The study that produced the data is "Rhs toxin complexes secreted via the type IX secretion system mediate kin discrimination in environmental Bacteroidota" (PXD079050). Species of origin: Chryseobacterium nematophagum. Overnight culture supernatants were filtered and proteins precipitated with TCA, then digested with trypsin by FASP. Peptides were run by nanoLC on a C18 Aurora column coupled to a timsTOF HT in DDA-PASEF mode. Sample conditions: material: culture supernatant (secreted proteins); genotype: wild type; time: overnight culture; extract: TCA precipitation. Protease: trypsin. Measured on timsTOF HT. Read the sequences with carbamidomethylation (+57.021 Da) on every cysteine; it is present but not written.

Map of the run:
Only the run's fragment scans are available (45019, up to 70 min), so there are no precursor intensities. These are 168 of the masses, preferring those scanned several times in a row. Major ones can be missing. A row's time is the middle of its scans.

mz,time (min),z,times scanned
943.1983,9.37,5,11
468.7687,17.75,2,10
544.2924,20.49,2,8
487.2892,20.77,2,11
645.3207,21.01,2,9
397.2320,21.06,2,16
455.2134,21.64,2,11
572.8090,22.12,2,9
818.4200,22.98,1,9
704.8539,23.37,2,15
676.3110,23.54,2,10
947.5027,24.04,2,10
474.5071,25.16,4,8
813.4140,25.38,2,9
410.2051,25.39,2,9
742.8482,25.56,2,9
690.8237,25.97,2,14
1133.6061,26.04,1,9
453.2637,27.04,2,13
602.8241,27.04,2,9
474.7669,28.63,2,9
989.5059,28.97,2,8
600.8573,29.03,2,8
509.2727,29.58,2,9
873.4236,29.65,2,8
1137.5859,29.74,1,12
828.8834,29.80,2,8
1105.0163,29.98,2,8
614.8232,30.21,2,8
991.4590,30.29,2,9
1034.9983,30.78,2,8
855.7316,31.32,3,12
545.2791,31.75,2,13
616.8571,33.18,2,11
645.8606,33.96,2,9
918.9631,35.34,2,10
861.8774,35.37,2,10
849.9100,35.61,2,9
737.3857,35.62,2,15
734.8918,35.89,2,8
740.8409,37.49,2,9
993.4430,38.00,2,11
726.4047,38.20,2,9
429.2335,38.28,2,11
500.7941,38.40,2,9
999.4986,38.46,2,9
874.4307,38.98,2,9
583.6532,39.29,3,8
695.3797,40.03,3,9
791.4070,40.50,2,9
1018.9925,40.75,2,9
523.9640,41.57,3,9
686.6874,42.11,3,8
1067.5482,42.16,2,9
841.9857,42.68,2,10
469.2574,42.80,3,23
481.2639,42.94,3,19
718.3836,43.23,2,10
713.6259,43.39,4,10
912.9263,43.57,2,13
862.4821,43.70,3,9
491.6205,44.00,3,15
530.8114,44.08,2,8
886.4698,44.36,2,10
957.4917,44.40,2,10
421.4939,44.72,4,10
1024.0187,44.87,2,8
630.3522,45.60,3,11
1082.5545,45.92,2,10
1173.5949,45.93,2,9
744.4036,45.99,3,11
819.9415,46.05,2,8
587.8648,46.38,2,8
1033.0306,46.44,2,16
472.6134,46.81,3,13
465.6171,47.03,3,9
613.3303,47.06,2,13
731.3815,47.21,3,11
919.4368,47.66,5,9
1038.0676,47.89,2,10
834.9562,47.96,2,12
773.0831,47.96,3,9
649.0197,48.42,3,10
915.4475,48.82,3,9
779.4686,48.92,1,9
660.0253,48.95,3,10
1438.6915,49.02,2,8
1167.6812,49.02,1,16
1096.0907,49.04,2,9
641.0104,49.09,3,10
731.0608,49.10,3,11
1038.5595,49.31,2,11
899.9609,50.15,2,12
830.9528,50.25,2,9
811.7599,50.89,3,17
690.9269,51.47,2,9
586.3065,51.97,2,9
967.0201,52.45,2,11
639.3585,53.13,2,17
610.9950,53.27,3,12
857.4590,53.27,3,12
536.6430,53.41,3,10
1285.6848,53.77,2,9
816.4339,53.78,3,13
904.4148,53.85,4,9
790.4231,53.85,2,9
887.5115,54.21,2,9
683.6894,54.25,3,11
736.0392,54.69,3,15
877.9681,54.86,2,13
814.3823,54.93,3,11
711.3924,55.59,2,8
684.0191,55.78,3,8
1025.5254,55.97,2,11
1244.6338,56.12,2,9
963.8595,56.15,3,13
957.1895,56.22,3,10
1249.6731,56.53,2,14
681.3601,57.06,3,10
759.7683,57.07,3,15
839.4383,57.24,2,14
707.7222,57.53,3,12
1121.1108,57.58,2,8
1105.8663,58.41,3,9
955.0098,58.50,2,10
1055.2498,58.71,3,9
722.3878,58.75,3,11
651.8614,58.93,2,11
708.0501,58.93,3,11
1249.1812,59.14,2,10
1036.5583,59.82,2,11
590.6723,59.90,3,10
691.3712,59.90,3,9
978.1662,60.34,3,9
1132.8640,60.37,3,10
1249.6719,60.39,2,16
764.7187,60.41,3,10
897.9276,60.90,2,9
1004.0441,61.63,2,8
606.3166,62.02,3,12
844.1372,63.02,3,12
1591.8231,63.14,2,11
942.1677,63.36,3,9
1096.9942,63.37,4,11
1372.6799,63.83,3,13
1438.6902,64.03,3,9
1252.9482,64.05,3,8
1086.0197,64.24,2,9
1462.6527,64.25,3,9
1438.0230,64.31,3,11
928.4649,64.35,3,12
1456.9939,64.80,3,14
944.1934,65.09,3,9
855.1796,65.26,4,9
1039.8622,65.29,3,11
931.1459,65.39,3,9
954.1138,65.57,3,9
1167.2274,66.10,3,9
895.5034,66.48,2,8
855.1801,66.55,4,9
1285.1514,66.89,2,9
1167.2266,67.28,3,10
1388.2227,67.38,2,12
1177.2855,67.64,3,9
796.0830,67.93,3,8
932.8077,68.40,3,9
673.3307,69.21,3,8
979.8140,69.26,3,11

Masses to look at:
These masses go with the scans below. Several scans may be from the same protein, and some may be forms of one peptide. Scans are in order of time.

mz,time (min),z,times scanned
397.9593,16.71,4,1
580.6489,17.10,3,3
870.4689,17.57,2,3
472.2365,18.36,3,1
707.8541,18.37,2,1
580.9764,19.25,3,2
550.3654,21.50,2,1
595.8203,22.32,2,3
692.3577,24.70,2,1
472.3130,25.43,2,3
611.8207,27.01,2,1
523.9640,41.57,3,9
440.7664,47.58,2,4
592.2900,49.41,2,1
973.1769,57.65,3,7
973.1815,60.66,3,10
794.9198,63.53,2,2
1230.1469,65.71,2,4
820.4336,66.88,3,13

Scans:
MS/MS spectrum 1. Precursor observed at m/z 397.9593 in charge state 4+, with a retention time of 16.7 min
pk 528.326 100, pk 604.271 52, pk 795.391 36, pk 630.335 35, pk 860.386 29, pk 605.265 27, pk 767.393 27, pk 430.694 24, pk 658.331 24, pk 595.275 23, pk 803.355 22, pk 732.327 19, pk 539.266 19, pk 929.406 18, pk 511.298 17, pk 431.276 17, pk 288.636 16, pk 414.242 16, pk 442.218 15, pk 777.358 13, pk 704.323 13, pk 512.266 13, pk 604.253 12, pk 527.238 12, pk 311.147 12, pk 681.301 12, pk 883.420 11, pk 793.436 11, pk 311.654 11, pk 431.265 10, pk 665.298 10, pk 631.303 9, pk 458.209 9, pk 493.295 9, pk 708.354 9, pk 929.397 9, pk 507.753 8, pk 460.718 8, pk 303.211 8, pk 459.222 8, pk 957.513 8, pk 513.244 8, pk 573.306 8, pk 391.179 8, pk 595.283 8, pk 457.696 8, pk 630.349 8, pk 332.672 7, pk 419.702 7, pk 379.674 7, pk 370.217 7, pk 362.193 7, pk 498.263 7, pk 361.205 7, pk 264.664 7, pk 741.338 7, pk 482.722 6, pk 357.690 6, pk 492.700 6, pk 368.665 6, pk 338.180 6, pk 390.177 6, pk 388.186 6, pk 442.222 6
Identified fragments: y2 +KR 303.211, y3 +Q 431.276, y4 +P 528.326, y4 2+ 264.664, b4 604.271, b5 +Q 732.327, b6 +A 803.355, b7 +G 860.386, b7 2+ 430.694, y3-NH3 414.242, y4-NH3 511.298, b8-CH4SO 883.420, b8-H2O 929.406
First choice: M[+15.9949]RYHQAGSIPQKR at M+1
ID confidence: 0.80
Alternative assignments: anything else (confidence 0.20)
Source protein: Homogentisate 1,2-dioxygenase (D1632_15070, A0A3M7L9I7), if the peptide is right

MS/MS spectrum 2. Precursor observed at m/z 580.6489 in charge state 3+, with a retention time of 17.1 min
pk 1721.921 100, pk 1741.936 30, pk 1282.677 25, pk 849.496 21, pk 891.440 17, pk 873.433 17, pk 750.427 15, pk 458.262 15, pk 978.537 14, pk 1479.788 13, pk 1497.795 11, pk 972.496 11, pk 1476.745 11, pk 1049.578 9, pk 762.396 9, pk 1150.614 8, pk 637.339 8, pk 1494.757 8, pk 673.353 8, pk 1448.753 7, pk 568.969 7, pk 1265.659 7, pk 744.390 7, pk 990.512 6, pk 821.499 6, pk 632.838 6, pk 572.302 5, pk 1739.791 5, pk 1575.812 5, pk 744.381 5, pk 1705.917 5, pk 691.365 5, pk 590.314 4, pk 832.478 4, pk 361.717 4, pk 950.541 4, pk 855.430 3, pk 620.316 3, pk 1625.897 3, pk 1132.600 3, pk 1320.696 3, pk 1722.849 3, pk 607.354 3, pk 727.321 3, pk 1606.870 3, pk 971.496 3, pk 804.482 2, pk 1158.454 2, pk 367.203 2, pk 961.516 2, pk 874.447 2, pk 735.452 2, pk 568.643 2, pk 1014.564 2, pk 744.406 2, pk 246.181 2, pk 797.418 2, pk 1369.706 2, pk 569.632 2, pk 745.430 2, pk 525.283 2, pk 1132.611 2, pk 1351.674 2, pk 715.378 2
Identified fragments: y2 +VK 246.181, y6 735.452, y7 +N 849.496, y8 +Q[+0.9840] 978.537, y13 1497.795, b7 762.396, b8 +Q[+0.9840] 891.440, b13 1494.757, b14 2+ +V 797.418, y8-NH3 961.516, y13-H2O 1479.788, b7-H2O 744.390, b8-H2O 873.433, b13-H2O 1476.745, b14-H2O 1575.812
First choice: LEYAATLQ[+0.9840]NARVYVK
ID confidence: 0.70
Alternative assignments: anything else (confidence 0.30)
Source protein: Thiol-activated cytolysin (D1631_01250, A0A3M7TB83), if the peptide is right

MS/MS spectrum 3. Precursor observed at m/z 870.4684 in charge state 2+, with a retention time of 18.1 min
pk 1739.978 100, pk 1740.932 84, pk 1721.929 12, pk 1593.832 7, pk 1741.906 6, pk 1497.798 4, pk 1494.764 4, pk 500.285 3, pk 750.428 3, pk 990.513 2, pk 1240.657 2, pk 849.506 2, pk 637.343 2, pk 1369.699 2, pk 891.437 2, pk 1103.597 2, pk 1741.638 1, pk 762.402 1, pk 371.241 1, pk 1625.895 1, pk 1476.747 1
Identified fragments: y7 849.506, y13 1497.798, b7 762.402, b8 +Q[+0.9840] 891.437, b13 1494.764, b14 +V 1593.832, b13-H2O 1476.747
First choice: LEYAATLQ[+0.9840]NARVYVK
ID confidence: 0.85
Alternative assignments: anything else (confidence 0.15)
Source protein: Thiol-activated cytolysin (D1631_01250, A0A3M7TB83)

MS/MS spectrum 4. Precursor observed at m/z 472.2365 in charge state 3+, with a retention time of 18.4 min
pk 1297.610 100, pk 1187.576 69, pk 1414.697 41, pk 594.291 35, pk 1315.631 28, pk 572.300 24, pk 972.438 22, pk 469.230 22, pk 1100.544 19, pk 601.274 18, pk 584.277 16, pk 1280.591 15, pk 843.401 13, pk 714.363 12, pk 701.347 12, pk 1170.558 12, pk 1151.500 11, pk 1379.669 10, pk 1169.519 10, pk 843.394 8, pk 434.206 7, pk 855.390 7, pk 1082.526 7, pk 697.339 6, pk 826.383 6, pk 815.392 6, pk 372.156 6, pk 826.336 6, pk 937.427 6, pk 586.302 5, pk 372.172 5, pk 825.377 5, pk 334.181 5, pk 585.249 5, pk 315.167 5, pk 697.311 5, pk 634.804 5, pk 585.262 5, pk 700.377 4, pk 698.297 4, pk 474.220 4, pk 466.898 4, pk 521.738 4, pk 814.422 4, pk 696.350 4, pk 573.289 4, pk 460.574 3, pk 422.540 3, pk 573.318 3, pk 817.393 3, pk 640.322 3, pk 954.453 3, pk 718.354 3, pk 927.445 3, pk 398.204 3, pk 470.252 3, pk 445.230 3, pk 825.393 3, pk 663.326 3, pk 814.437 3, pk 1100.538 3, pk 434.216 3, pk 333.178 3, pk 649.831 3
Identified fragments: y3 +ADK 333.178, y5 +MH 601.274, y6 +L 714.363, y7 +E 843.401, y8 +E 972.438, y9 +K 1100.538, y10 +S 1187.576, y10 2+ 594.291, y11 +Q 1315.631, b3 +VQS 315.167, b5 +KE 572.300, b6 +E 701.347, b7 +L 814.437, b9 +MH 1082.526, b11 2+ +AD 634.804, y6-H2O 696.350, y6-NH3 697.339, y7-H2O 825.393, y7-NH3 826.383, y8-H2O 954.453, y10-NH3 1170.558, y11-H2O 1297.610, b8-H2O 927.445, p 1414.697, internal SKEE 474.220
First choice: VQSKEELMHADK
ID confidence: 0.99
Source protein: Ferritin (D1631_01025, A0A3M7LD18)

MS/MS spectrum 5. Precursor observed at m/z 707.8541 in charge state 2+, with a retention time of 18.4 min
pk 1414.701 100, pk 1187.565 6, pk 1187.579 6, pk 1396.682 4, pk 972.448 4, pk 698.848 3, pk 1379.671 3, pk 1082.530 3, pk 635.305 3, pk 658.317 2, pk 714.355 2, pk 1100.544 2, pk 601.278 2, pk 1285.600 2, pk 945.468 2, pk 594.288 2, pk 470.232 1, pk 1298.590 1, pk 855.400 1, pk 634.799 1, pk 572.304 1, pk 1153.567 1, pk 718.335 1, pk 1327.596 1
Same neutral mass as scan 4, in a different charge state and at about the same time. The peaks in common include that scan's b9, b11 2+, y5, y6, y8, y9, y10 and y10 2+.
Identified fragments: y4 470.232, y5 +M 601.278, y6 +L 714.355, y8 +EE 972.448, y9 +K 1100.544, y10 +S 1187.579, y10 2+ 594.288, y11 2+ +Q 658.317, b5 572.304, b8 +ELM 945.468, b9 +H 1082.530, b10 +A 1153.567, b11 2+ +D 634.799, y11-NH3 1298.590, p-H2O 2+ 698.848, p 1414.701
First choice: VQSKEELMHADK
ID confidence: 0.99
Source protein: Ferritin (D1631_01025, A0A3M7LD18)

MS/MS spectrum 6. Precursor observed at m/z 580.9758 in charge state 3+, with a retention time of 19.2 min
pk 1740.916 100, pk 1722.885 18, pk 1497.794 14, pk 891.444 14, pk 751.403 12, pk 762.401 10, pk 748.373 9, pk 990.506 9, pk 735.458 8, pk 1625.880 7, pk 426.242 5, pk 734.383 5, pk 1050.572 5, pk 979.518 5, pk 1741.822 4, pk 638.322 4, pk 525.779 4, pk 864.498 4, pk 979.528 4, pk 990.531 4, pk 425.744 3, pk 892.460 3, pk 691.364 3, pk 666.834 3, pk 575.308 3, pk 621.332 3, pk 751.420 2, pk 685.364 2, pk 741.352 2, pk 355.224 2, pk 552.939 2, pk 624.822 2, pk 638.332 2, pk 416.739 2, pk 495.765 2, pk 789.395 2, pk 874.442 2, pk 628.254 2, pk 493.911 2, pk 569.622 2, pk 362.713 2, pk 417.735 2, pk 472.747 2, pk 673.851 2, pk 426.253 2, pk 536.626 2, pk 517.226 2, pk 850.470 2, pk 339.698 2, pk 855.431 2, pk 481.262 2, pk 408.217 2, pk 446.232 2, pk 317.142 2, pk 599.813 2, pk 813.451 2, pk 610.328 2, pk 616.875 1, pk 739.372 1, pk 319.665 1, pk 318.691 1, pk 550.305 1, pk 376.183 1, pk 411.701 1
Identified fragments: nothing assigned
First choice: unidentified

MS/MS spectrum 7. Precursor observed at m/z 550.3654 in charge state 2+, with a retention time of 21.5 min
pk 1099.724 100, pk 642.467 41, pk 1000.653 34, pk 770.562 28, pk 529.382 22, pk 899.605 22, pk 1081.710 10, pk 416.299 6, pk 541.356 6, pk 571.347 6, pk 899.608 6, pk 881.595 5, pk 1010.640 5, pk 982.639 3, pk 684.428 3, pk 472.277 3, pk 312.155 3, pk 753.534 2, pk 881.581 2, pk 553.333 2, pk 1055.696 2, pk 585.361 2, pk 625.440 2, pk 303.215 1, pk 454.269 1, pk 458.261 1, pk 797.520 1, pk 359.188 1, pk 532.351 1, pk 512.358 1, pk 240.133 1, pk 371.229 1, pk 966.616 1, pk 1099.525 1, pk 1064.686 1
Identified fragments: y2 +KR 303.215, y3 +I 416.299, y4 +I 529.382, y5 +L 642.467, y6 +K 770.562, y7 +E 899.605, y8 +T 1000.653, b4 458.261, b5 +L 571.347, b6 +I 684.428, b7 +I 797.520, y4-NH3 512.358, y5-NH3 625.440, y6-NH3 753.534, y7-H2O 881.595, y8-H2O 982.639, b3-H2O 312.155, b5-H2O 553.333, p-H2O 2+ 541.356, p 1099.724, internal EKL 371.229, internal TEKL 472.277
First choice: VTEKLIIKR
ID confidence: 0.99
Source protein: T9SS C-terminal target domain-containing protein (D1632_16740, A0A3M7L8S5)

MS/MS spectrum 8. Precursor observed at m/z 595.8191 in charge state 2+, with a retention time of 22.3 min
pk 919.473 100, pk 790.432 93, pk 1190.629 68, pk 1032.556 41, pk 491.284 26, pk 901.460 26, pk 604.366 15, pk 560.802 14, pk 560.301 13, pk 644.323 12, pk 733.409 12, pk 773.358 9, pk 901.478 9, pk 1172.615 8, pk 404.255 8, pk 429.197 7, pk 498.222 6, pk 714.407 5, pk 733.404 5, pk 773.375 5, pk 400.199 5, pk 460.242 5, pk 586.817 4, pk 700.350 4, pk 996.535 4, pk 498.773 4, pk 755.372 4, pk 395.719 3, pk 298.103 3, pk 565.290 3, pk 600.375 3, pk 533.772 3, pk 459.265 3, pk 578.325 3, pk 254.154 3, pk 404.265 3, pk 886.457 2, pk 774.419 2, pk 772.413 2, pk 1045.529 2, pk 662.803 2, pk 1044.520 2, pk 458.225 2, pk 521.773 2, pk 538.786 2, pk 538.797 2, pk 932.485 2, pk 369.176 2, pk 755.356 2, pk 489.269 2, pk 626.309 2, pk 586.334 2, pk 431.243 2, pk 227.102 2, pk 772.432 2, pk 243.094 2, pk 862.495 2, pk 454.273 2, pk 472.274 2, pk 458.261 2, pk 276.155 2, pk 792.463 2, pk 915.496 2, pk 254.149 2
Identified fragments: y2 +EK 276.155, y4 +SK 491.284, y5 +I 604.366, y6 +E 733.409, y7 +G 790.432, y7 2+ 395.719, y8 +E 919.473, y8 2+ 460.242, y9 +I 1032.556, y10 2+ +S 560.301, b5 458.225, b7 +EI 700.350, b10 +SKE 1044.520, y7-H2O 772.413, y8-H2O 901.460, b3-H2O 254.149, p-H2O 2+ 586.817, p 1190.629, internal IEGE 429.197, internal EISK 458.261, y10 2+ isotope 560.802, b10 isotope 1045.529
First choice: ASIEGEISKEK
ID confidence: 0.99
Source protein: Uncharacterized protein (D1631_16090, A0A3M7TLR5)

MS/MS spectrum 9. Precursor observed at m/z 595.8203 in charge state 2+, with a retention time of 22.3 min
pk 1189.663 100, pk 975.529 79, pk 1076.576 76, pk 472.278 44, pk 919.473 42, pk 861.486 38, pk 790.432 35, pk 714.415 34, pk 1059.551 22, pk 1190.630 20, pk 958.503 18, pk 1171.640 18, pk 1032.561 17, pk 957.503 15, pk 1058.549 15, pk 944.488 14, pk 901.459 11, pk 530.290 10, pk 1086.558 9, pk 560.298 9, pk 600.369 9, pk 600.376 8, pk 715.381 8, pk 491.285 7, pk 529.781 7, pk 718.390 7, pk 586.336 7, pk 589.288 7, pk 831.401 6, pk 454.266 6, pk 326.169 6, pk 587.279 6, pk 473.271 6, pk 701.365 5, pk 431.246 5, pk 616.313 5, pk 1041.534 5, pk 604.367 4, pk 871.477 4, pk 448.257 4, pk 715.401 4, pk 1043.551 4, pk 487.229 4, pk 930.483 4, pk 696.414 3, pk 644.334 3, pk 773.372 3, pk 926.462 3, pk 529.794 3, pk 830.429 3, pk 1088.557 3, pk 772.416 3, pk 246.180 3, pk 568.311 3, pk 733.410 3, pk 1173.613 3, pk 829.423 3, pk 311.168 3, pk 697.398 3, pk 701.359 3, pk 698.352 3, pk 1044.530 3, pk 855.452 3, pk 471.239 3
Same precursor as scan 8 and at about the same time. Recurring here: scan 8's b10, y4, y5, y6, y7, y8, y9 and y10 2+.
Identified fragments: y4 491.285, y5 +I 604.367, y6 +E 733.410, y7 +G 790.432, y8 +E 919.473, y9 +I 1032.561, y10 2+ +S 560.298, b10 1044.530, y4-H2O 473.271, y6-H2O 715.401, y7-H2O 772.416, y8-H2O 901.459, p 1190.630
First choice: ASIEGEISKEK
ID confidence: 0.99
Source protein: Uncharacterized protein (D1631_16090, A0A3M7TLR5)
Likely co-fragmented peptide: ITNFNKPEVK, charge 2, m/z 595.33; its peaks: y2 246.180, y4 472.278, y5 600.376, y6 714.415, b6 718.390, y7 861.486, b8 944.488, y8 975.529, b9 1043.551, y9 1076.576

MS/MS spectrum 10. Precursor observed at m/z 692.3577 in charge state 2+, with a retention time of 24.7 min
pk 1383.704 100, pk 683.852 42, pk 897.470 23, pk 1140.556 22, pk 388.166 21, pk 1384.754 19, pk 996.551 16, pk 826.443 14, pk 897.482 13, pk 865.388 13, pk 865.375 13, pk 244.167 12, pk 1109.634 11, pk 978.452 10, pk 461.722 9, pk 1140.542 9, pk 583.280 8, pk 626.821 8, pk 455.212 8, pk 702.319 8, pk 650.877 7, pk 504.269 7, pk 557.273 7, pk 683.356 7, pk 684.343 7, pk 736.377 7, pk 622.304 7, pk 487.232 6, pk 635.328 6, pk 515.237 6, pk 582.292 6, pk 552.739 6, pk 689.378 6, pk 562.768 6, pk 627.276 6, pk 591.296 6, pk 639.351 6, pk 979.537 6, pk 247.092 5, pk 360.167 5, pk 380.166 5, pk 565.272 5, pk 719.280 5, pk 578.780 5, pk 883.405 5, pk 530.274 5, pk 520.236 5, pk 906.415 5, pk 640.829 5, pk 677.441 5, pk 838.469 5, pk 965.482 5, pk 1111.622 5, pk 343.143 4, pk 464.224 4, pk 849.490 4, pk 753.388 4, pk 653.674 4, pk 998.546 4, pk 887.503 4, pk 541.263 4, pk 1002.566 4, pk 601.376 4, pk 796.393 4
Identified fragments: y2 +PK 244.167, y7 689.378, y8 +H 826.443, y9 +A 897.482, y10 +V 996.551, y11 +L 1109.634, y12 2+ +C 635.328, b3 +NCL 388.166, b4 +V 487.232, b7 +AHT 796.393, b8 +S 883.405, b11 +GSL 1140.542, y10-NH3 979.537, y12-NH3 2+ 626.821, b8-H2O 865.388, b9-H2O 2+ 461.722, a3 360.167, p-H2O 2+ 683.356, p-NH3 2+ 683.852, p 1383.704
First choice: NCLVAHTSGSLPK
ID confidence: 0.99
Source protein: DUF2520 domain-containing protein (D1632_02065, A0A3M7LFB7)

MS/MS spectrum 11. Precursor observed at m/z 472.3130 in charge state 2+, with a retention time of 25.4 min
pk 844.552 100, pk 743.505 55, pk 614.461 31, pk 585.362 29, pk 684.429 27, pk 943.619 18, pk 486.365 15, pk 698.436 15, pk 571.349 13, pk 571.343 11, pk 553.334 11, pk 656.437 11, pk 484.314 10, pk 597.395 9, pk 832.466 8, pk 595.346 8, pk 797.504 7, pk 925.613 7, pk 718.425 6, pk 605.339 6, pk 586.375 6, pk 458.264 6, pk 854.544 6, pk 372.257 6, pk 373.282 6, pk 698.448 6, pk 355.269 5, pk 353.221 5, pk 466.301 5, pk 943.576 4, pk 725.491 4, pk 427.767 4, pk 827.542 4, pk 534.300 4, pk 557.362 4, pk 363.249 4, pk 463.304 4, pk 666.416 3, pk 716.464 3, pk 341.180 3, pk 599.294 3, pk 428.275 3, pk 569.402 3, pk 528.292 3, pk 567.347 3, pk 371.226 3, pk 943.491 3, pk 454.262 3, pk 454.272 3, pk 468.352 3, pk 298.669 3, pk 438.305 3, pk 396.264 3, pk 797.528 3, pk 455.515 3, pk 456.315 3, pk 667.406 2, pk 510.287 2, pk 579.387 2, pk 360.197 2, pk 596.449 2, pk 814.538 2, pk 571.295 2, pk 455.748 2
Against scan 7, the neutral mass is about 156.10 Da lighter. Shared peaks include that scan's b4, b5 and b6. Shifted by that mass: that scan's y4 to 373.282 (y3 here), y5 to 486.365 (y4 here), y6 to 614.461 (y5 here), y7 to 743.505 (y6 here), y8 to 844.552 (y7 here).
Identified fragments: y3 +IIK 373.282, y4 +L 486.365, y5 +K 614.461, y6 +E 743.505, y6 2+ 372.257, y7 +T 844.552, b4 458.264, b5 +L 571.343, b6 +I 684.429, y3-H2O 355.269, y4-H2O 468.352, y6-H2O 725.491, y6-H2O 2+ 363.249, b5-H2O 553.334, b6-H2O 666.416, b6-NH3 667.406, a6 656.437, p-H2O 2+ 463.304, p 943.619, internal EKLI 484.314
First choice: VTEKLIIK
ID confidence: 0.99
Source protein: T9SS C-terminal target domain-containing protein (D1632_16740, A0A3M7L8S5)

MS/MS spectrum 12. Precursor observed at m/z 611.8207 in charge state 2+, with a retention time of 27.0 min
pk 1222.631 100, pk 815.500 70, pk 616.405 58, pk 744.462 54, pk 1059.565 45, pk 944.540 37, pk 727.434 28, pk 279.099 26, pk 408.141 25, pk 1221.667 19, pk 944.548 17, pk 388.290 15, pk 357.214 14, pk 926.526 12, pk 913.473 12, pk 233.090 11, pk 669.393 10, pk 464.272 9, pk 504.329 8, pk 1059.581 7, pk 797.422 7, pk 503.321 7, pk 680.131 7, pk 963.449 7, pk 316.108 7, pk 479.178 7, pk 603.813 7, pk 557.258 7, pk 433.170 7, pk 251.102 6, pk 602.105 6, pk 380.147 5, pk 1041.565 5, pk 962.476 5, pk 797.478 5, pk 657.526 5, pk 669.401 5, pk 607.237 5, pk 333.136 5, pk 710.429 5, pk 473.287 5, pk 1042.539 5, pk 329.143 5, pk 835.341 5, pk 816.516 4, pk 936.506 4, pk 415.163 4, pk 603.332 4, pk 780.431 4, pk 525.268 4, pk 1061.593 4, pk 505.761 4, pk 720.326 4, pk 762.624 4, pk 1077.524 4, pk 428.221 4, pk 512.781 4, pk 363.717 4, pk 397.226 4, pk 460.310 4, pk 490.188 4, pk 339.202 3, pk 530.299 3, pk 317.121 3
Identified fragments: y3 +KLK 388.290, y4 +D 503.321, y5 +L 616.405, y6 +Q 744.462, y7 +A 815.500, y8 +E 944.540, y9 +D 1059.565, b2 +YD 279.099, b3 +E 408.141, b4 +A 479.178, b5 +Q 607.237, b6 +L 720.326, b7 +D 835.341, b8 +K 963.449, y6-NH3 727.434, y7-H2O 797.478, y8-H2O 926.526, y9-H2O 1041.565, y9-NH3 1042.539, a2 251.102, a3 380.147, p 1222.631, internal EAQ 329.143, internal LDK 357.214
First choice: YDEAQLDKLK
ID confidence: 0.99
Source protein: Uncharacterized protein (D1631_16090, A0A3M7TLR5)

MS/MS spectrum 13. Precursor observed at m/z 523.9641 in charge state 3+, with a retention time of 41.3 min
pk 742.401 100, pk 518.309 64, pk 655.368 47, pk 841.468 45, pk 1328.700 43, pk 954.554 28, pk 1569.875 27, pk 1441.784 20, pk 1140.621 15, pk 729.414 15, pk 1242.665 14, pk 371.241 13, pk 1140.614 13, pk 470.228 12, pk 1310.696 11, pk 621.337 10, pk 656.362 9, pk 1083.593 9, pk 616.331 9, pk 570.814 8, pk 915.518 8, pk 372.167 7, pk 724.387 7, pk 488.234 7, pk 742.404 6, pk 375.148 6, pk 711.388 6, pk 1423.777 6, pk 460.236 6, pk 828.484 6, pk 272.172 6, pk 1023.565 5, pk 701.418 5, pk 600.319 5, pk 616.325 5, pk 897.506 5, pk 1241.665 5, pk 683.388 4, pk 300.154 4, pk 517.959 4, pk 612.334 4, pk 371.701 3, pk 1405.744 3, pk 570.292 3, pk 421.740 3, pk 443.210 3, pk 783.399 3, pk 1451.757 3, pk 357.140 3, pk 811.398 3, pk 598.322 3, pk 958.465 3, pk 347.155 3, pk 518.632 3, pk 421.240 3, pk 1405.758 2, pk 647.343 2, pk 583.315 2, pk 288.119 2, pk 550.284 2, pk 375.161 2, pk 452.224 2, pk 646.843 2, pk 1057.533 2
Identified fragments: nothing assigned
First choice: unidentified

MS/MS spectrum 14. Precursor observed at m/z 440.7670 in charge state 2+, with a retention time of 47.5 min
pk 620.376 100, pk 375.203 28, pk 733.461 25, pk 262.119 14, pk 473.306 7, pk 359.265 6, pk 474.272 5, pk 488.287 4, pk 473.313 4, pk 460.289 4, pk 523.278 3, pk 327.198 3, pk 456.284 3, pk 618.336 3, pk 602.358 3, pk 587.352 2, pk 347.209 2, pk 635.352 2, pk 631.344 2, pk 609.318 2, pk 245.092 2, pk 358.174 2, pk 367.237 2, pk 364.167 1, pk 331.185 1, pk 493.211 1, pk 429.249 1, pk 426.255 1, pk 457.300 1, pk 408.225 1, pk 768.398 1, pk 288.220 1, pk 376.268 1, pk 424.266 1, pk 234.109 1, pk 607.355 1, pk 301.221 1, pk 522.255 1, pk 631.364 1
Identified fragments: y3 +IVK 359.265, y4 +N 473.306, y5 +F 620.376, y6 +I 733.461, y6 2+ 367.237, b3 +FIF 408.225, b5 +NI 635.352, y4-NH3 456.284, b5-NH3 618.336, internal FN 262.119, internal IFN 375.203, internal FNIV 474.272, internal IFNI 488.287
First choice: FIFNIVK
ID confidence: 0.99
Source protein: Ferritin (D1631_01025, A0A3M7LD18)

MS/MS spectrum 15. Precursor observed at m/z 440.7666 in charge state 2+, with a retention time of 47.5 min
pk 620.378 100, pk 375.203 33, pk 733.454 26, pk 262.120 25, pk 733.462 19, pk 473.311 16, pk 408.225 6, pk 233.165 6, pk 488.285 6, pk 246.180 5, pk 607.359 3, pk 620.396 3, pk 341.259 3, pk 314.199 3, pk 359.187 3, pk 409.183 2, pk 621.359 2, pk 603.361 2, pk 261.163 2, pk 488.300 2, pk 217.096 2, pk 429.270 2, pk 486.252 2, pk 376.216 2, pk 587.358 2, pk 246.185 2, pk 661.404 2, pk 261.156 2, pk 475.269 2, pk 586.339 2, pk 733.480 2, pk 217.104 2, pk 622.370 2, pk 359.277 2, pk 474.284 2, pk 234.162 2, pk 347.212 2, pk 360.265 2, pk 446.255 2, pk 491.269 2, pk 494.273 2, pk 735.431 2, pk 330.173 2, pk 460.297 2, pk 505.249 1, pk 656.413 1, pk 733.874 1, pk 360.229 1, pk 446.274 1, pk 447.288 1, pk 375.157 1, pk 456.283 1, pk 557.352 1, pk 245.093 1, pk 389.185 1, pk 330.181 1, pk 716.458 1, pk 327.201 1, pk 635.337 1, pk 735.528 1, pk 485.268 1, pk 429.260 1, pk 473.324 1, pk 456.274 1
Same precursor as scan 14 and at about the same time. Shared peaks include that scan's b3, y4, y5 and y6.
Identified fragments: y2 +VK 246.180, y4 +NI 473.311, y5 +F 620.378, y6 +I 733.462, b2 +FI 261.163, b3 +F 408.225, y4-NH3 456.283, y5-NH3 603.361, b4-NH3 505.249, a2 233.165, internal FN 262.120, internal NIV 327.201, internal IFN 375.203, internal IFNI 488.285
First choice: FIFNIVK
ID confidence: 0.95
Source protein: Ferritin (D1631_01025, A0A3M7LD18)

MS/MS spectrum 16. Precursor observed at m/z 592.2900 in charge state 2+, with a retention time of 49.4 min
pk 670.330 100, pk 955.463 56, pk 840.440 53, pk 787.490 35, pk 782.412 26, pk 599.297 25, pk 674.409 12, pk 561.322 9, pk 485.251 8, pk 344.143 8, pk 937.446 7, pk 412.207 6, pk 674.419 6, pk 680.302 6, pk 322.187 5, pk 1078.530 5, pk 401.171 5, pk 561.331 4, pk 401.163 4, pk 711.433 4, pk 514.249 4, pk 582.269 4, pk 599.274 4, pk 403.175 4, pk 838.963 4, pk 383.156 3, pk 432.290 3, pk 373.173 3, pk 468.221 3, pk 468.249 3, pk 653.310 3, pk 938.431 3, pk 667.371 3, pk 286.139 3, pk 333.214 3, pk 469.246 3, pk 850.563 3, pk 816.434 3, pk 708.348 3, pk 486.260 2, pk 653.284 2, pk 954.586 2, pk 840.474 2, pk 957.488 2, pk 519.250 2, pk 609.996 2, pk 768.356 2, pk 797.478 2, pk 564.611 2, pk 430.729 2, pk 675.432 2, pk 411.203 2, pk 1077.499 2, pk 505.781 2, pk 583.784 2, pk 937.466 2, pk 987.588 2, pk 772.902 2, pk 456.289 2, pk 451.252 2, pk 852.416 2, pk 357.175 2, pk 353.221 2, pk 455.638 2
Identified fragments: y2 +FR 322.187, y3 +Y 485.251, y4 +N 599.297, y5 +A 670.330, y7 +GI 840.440, y8 +D 955.463, b3 +DLD 344.143, b4 +G 401.163, b5 +I 514.249, y3-NH3 468.221, y4-NH3 582.269, y5-NH3 653.310, y7-NH3 2+ 412.207, y8-H2O 937.446, y8-NH3 938.431, b4-H2O 383.156, a4 373.173, p-NH3 2+ 583.784, internal LDG 286.139, internal DGIA 357.175
First choice: DLDGIANYFR
ID confidence: 0.99
Source protein: Ferritin (D1631_01025, A0A3M7LD18)

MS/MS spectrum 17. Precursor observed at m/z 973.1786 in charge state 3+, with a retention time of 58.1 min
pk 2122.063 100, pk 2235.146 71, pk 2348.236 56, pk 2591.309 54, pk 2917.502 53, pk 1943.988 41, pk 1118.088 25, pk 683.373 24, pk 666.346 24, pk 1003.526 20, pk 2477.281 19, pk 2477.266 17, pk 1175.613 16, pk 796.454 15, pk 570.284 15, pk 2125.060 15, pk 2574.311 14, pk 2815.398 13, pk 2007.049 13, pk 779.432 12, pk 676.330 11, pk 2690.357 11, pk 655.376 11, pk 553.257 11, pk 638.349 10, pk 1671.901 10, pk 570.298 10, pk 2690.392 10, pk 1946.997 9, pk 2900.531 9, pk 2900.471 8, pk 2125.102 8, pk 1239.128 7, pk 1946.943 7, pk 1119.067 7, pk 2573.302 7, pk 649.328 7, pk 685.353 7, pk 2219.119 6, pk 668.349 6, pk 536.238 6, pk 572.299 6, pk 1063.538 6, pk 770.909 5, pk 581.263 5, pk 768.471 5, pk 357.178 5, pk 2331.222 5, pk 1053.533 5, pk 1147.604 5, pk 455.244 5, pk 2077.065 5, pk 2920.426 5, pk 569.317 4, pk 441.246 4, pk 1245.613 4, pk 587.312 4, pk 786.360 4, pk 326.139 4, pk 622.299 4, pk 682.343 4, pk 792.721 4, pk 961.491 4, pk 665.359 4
Identified fragments: y18 2007.049, y19 +N[+0.9840] 2122.063, y20 +I 2235.146, y20 2+ 1118.088, y21 +L 2348.236, y22 +E 2477.281, y22 2+ 1239.128, y23 +N 2591.309, y24 +V 2690.392, b4 441.246, b5 +E 570.284, b6 +L 683.373, b7 +I 796.454, b11 1245.613, b15 1671.901, y21-NH3 2331.222, y23-H2O 2573.302, y23-NH3 2574.311, b5-NH3 553.257, b6-H2O 665.359, b6-NH3 666.346, b7-NH3 779.432, a6 655.376, p 2917.502, internal NEL 357.178
First choice: LNVNELIN[+0.9840]GNYLISLDLDNGQKVTEK
ID confidence: 0.85
Alternative assignments: anything else (confidence 0.15)
Source protein: T9SS C-terminal target domain-containing protein (D1632_16740, A0A3M7L8S5)

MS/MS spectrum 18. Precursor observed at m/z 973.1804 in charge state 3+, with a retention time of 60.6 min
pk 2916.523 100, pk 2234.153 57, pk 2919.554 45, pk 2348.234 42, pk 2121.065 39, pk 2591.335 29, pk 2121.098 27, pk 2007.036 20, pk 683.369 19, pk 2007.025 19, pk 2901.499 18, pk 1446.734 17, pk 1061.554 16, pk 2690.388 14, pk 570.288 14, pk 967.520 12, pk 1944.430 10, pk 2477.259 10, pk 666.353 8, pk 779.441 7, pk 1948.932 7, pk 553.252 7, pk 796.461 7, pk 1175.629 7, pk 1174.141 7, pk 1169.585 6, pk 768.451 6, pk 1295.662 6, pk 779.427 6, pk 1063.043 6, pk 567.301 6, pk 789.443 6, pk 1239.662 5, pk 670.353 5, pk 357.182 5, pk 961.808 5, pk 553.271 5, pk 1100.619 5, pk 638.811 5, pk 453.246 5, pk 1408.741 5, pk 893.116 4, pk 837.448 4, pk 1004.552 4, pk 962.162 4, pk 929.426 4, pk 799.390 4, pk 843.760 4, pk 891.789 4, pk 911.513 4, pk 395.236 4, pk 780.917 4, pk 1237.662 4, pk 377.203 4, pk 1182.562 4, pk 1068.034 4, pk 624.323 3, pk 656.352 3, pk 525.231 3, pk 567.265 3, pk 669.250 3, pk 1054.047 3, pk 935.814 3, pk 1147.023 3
Identified fragments: y3 +TEK 377.203, y7 789.443, y13 1446.734, y18 2007.036, y19 +N 2121.098, y20 +I 2234.153, y21 2+ +L 1174.141, y23 2+ +NE 1295.662, b5 570.288, b6 +L 683.369, b7 +I 796.461, b9 +NG 967.520, b5-NH3 553.271, b6-NH3 666.353, b7-NH3 779.427, p 2916.523
First choice: LNVNELINGNYLISLDLDNGQKVTEK at M+1
ID confidence: 0.50
Alternative assignments: LNVNELIN[+0.9840]GNYLISLDLDNGQKVTEK (confidence 0.15); anything else (confidence 0.35)
Source protein: T9SS C-terminal target domain-containing protein (D1632_16740, A0A3M7L8S5), if the peptide is right

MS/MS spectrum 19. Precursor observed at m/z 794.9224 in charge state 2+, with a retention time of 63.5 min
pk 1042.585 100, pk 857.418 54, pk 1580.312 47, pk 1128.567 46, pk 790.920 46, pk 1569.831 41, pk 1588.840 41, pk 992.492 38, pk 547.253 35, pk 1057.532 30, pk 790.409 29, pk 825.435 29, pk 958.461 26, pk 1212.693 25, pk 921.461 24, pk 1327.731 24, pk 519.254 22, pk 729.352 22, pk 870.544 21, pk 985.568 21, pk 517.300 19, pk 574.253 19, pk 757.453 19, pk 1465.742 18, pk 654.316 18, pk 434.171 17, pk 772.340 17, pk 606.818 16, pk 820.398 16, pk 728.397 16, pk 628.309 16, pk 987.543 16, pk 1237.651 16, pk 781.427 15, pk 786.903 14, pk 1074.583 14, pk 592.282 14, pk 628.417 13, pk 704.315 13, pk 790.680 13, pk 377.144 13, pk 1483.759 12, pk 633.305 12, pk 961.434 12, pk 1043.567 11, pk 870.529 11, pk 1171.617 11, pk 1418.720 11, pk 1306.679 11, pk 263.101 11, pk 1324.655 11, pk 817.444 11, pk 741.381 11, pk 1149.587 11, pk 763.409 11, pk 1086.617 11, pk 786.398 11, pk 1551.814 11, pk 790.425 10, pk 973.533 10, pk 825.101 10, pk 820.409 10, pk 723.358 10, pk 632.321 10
Identified fragments: y5 628.417, y6 +E 757.453, y7 +L 870.544, y8 +D 985.568, y9 +G 1042.585, y11 +GI 1212.693, y12 +D 1327.731, b3 +NFD 377.144, b4 +G 434.171, b5 +I 547.253, b9 961.434, p-NH3 2+ 786.398, p 1588.840, p-NH3 2+ isotope 786.903
First choice: NFDGIGDLEQLLVR
ID confidence: 0.99
Source protein: DUF2490 domain-containing protein (D1632_08875, A0A3M7LCB8)

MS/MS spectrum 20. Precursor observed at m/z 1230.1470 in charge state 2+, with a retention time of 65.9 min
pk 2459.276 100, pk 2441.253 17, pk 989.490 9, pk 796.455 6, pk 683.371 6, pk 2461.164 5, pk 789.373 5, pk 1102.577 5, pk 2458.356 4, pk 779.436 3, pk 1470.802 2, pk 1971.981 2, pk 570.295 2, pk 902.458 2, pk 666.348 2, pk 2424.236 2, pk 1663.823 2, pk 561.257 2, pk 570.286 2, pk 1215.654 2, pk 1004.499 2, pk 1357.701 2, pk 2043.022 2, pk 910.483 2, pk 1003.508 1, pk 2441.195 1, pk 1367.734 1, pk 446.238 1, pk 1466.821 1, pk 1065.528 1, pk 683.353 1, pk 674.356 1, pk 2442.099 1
Relative to scan 17, the neutral mass is about 458.23 Da lighter. Recurring here: scan 17's b5, b6 and b7. Shifted by that mass: that scan's y19 to 1663.823 (y15 here).
Identified fragments: y4 446.238, y5 +D 561.257, y7 +DL 789.373, y8 +L 902.458, y9 +S 989.490, y10 +I 1102.577, y11 +L 1215.654, y15 1663.823, b5 570.286, b6 +L 683.371, b7 +I 796.455, b12 1357.701, b13 +I 1470.802, b6-NH3 666.348, b7-NH3 779.436, p 2459.276
First choice: LNVNELINGNYLISLDLDNGQK
ID confidence: 0.99
Source protein: T9SS C-terminal target domain-containing protein (D1632_16740, A0A3M7L8S5)

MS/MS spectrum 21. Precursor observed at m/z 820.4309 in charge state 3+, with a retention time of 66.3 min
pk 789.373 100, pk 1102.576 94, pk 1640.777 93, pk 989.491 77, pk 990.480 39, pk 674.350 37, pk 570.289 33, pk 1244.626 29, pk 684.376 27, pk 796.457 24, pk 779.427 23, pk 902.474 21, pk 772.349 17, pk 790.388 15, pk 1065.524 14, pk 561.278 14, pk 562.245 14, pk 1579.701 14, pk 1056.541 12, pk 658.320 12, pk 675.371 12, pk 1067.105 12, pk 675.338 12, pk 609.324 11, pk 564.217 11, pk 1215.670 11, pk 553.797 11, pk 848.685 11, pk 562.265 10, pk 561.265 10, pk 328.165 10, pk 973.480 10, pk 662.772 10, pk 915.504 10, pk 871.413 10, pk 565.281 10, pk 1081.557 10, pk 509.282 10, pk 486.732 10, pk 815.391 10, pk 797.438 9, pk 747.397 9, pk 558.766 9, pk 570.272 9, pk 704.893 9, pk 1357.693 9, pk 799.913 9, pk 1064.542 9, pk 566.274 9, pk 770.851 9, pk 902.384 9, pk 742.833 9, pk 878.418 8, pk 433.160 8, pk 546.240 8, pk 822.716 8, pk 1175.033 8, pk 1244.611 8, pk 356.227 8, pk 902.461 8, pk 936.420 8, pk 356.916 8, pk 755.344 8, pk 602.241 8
The same neutral mass as scan 20, at another charge and at about the same time. Shared peaks include scan 20's b7, b12, y5, y7, y8, y9, y10 and y11.
Identified fragments: y5 561.265, y6 +L 674.350, y7 +D 789.373, y8 +L 902.461, y9 +S 989.491, y10 +I 1102.576, y11 +L 1215.670, b5 570.289, b7 +LI 796.457, b10 +NGN 1081.557, b11 +Y 1244.626, b12 +L 1357.693, y7-NH3 772.349, y9-NH3 2+ 486.732, b7-NH3 779.427, b10-NH3 1064.542
First choice: LNVNELINGNYLISLDLDNGQK
ID confidence: 0.90
Source protein: T9SS C-terminal target domain-containing protein (D1632_16740, A0A3M7L8S5)

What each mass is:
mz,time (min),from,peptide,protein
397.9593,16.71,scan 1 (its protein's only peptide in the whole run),M[+15.9949]RYHQAGSIPQKR at M+1 (uncertain),"Homogentisate 1,2-dioxygenase (A0A3M7L9I7), if the peptide is right (rests on one peptide)"
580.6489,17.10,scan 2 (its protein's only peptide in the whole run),LEYAATLQ[+0.9840]NARVYVK (uncertain),"Thiol-activated cytolysin (A0A3M7TB83), if the peptide is right (rests on one peptide)"
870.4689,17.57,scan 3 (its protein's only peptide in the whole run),LEYAATLQ[+0.9840]NARVYVK,Thiol-activated cytolysin (A0A3M7TB83) (rests on one peptide)
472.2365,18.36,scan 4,VQSKEELMHADK,Ferritin (A0A3M7LD18)
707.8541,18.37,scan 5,VQSKEELMHADK,Ferritin (A0A3M7LD18)
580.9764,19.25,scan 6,unknown,-
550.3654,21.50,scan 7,VTEKLIIKR,T9SS C-terminal target domain-containing protein (A0A3M7L8S5)
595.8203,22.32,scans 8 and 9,ASIEGEISKEK,Uncharacterized protein (A0A3M7TLR5)
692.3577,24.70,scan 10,NCLVAHTSGSLPK,DUF2520 domain-containing protein (A0A3M7LFB7)
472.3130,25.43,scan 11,VTEKLIIK,T9SS C-terminal target domain-containing protein (A0A3M7L8S5)
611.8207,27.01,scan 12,YDEAQLDKLK,Uncharacterized protein (A0A3M7TLR5)
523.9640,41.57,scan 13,unknown,-
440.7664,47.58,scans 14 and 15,FIFNIVK,Ferritin (A0A3M7LD18)
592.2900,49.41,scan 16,DLDGIANYFR,Ferritin (A0A3M7LD18)
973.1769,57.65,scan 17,LNVNELIN[+0.9840]GNYLISLDLDNGQKVTEK,T9SS C-terminal target domain-containing protein (A0A3M7L8S5)
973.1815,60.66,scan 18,LNVNELINGNYLISLDLDNGQKVTEK at M+1 (only a guess),"T9SS C-terminal target domain-containing protein (A0A3M7L8S5), if the peptide is right"
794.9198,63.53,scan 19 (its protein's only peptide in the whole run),NFDGIGDLEQLLVR,DUF2490 domain-containing protein (A0A3M7LCB8) (rests on one peptide)
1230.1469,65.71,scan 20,LNVNELINGNYLISLDLDNGQK,T9SS C-terminal target domain-containing protein (A0A3M7L8S5)
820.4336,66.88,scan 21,LNVNELINGNYLISLDLDNGQK,T9SS C-terminal target domain-containing protein (A0A3M7L8S5)

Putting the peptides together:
- Scans 4, 5, 14, 15 and 16: 3 peptides of Ferritin (D1631_01025, A0A3M7LD18). These scans cover residues 35-56 and 100-106 of its 169 residues.
- Scans 7, 11, 17, 20 and 21: 4 peptides of T9SS C-terminal target domain-containing protein (D1632_16740, A0A3M7L8S5). These scans cover residues 702-732 of its 732 residues. Scan 18 may belong here too.
- Scans 8, 9 and 12: 2 peptides of Uncharacterized protein (D1631_16090, A0A3M7TLR5). These scans cover residues 47-67 of its 146 residues.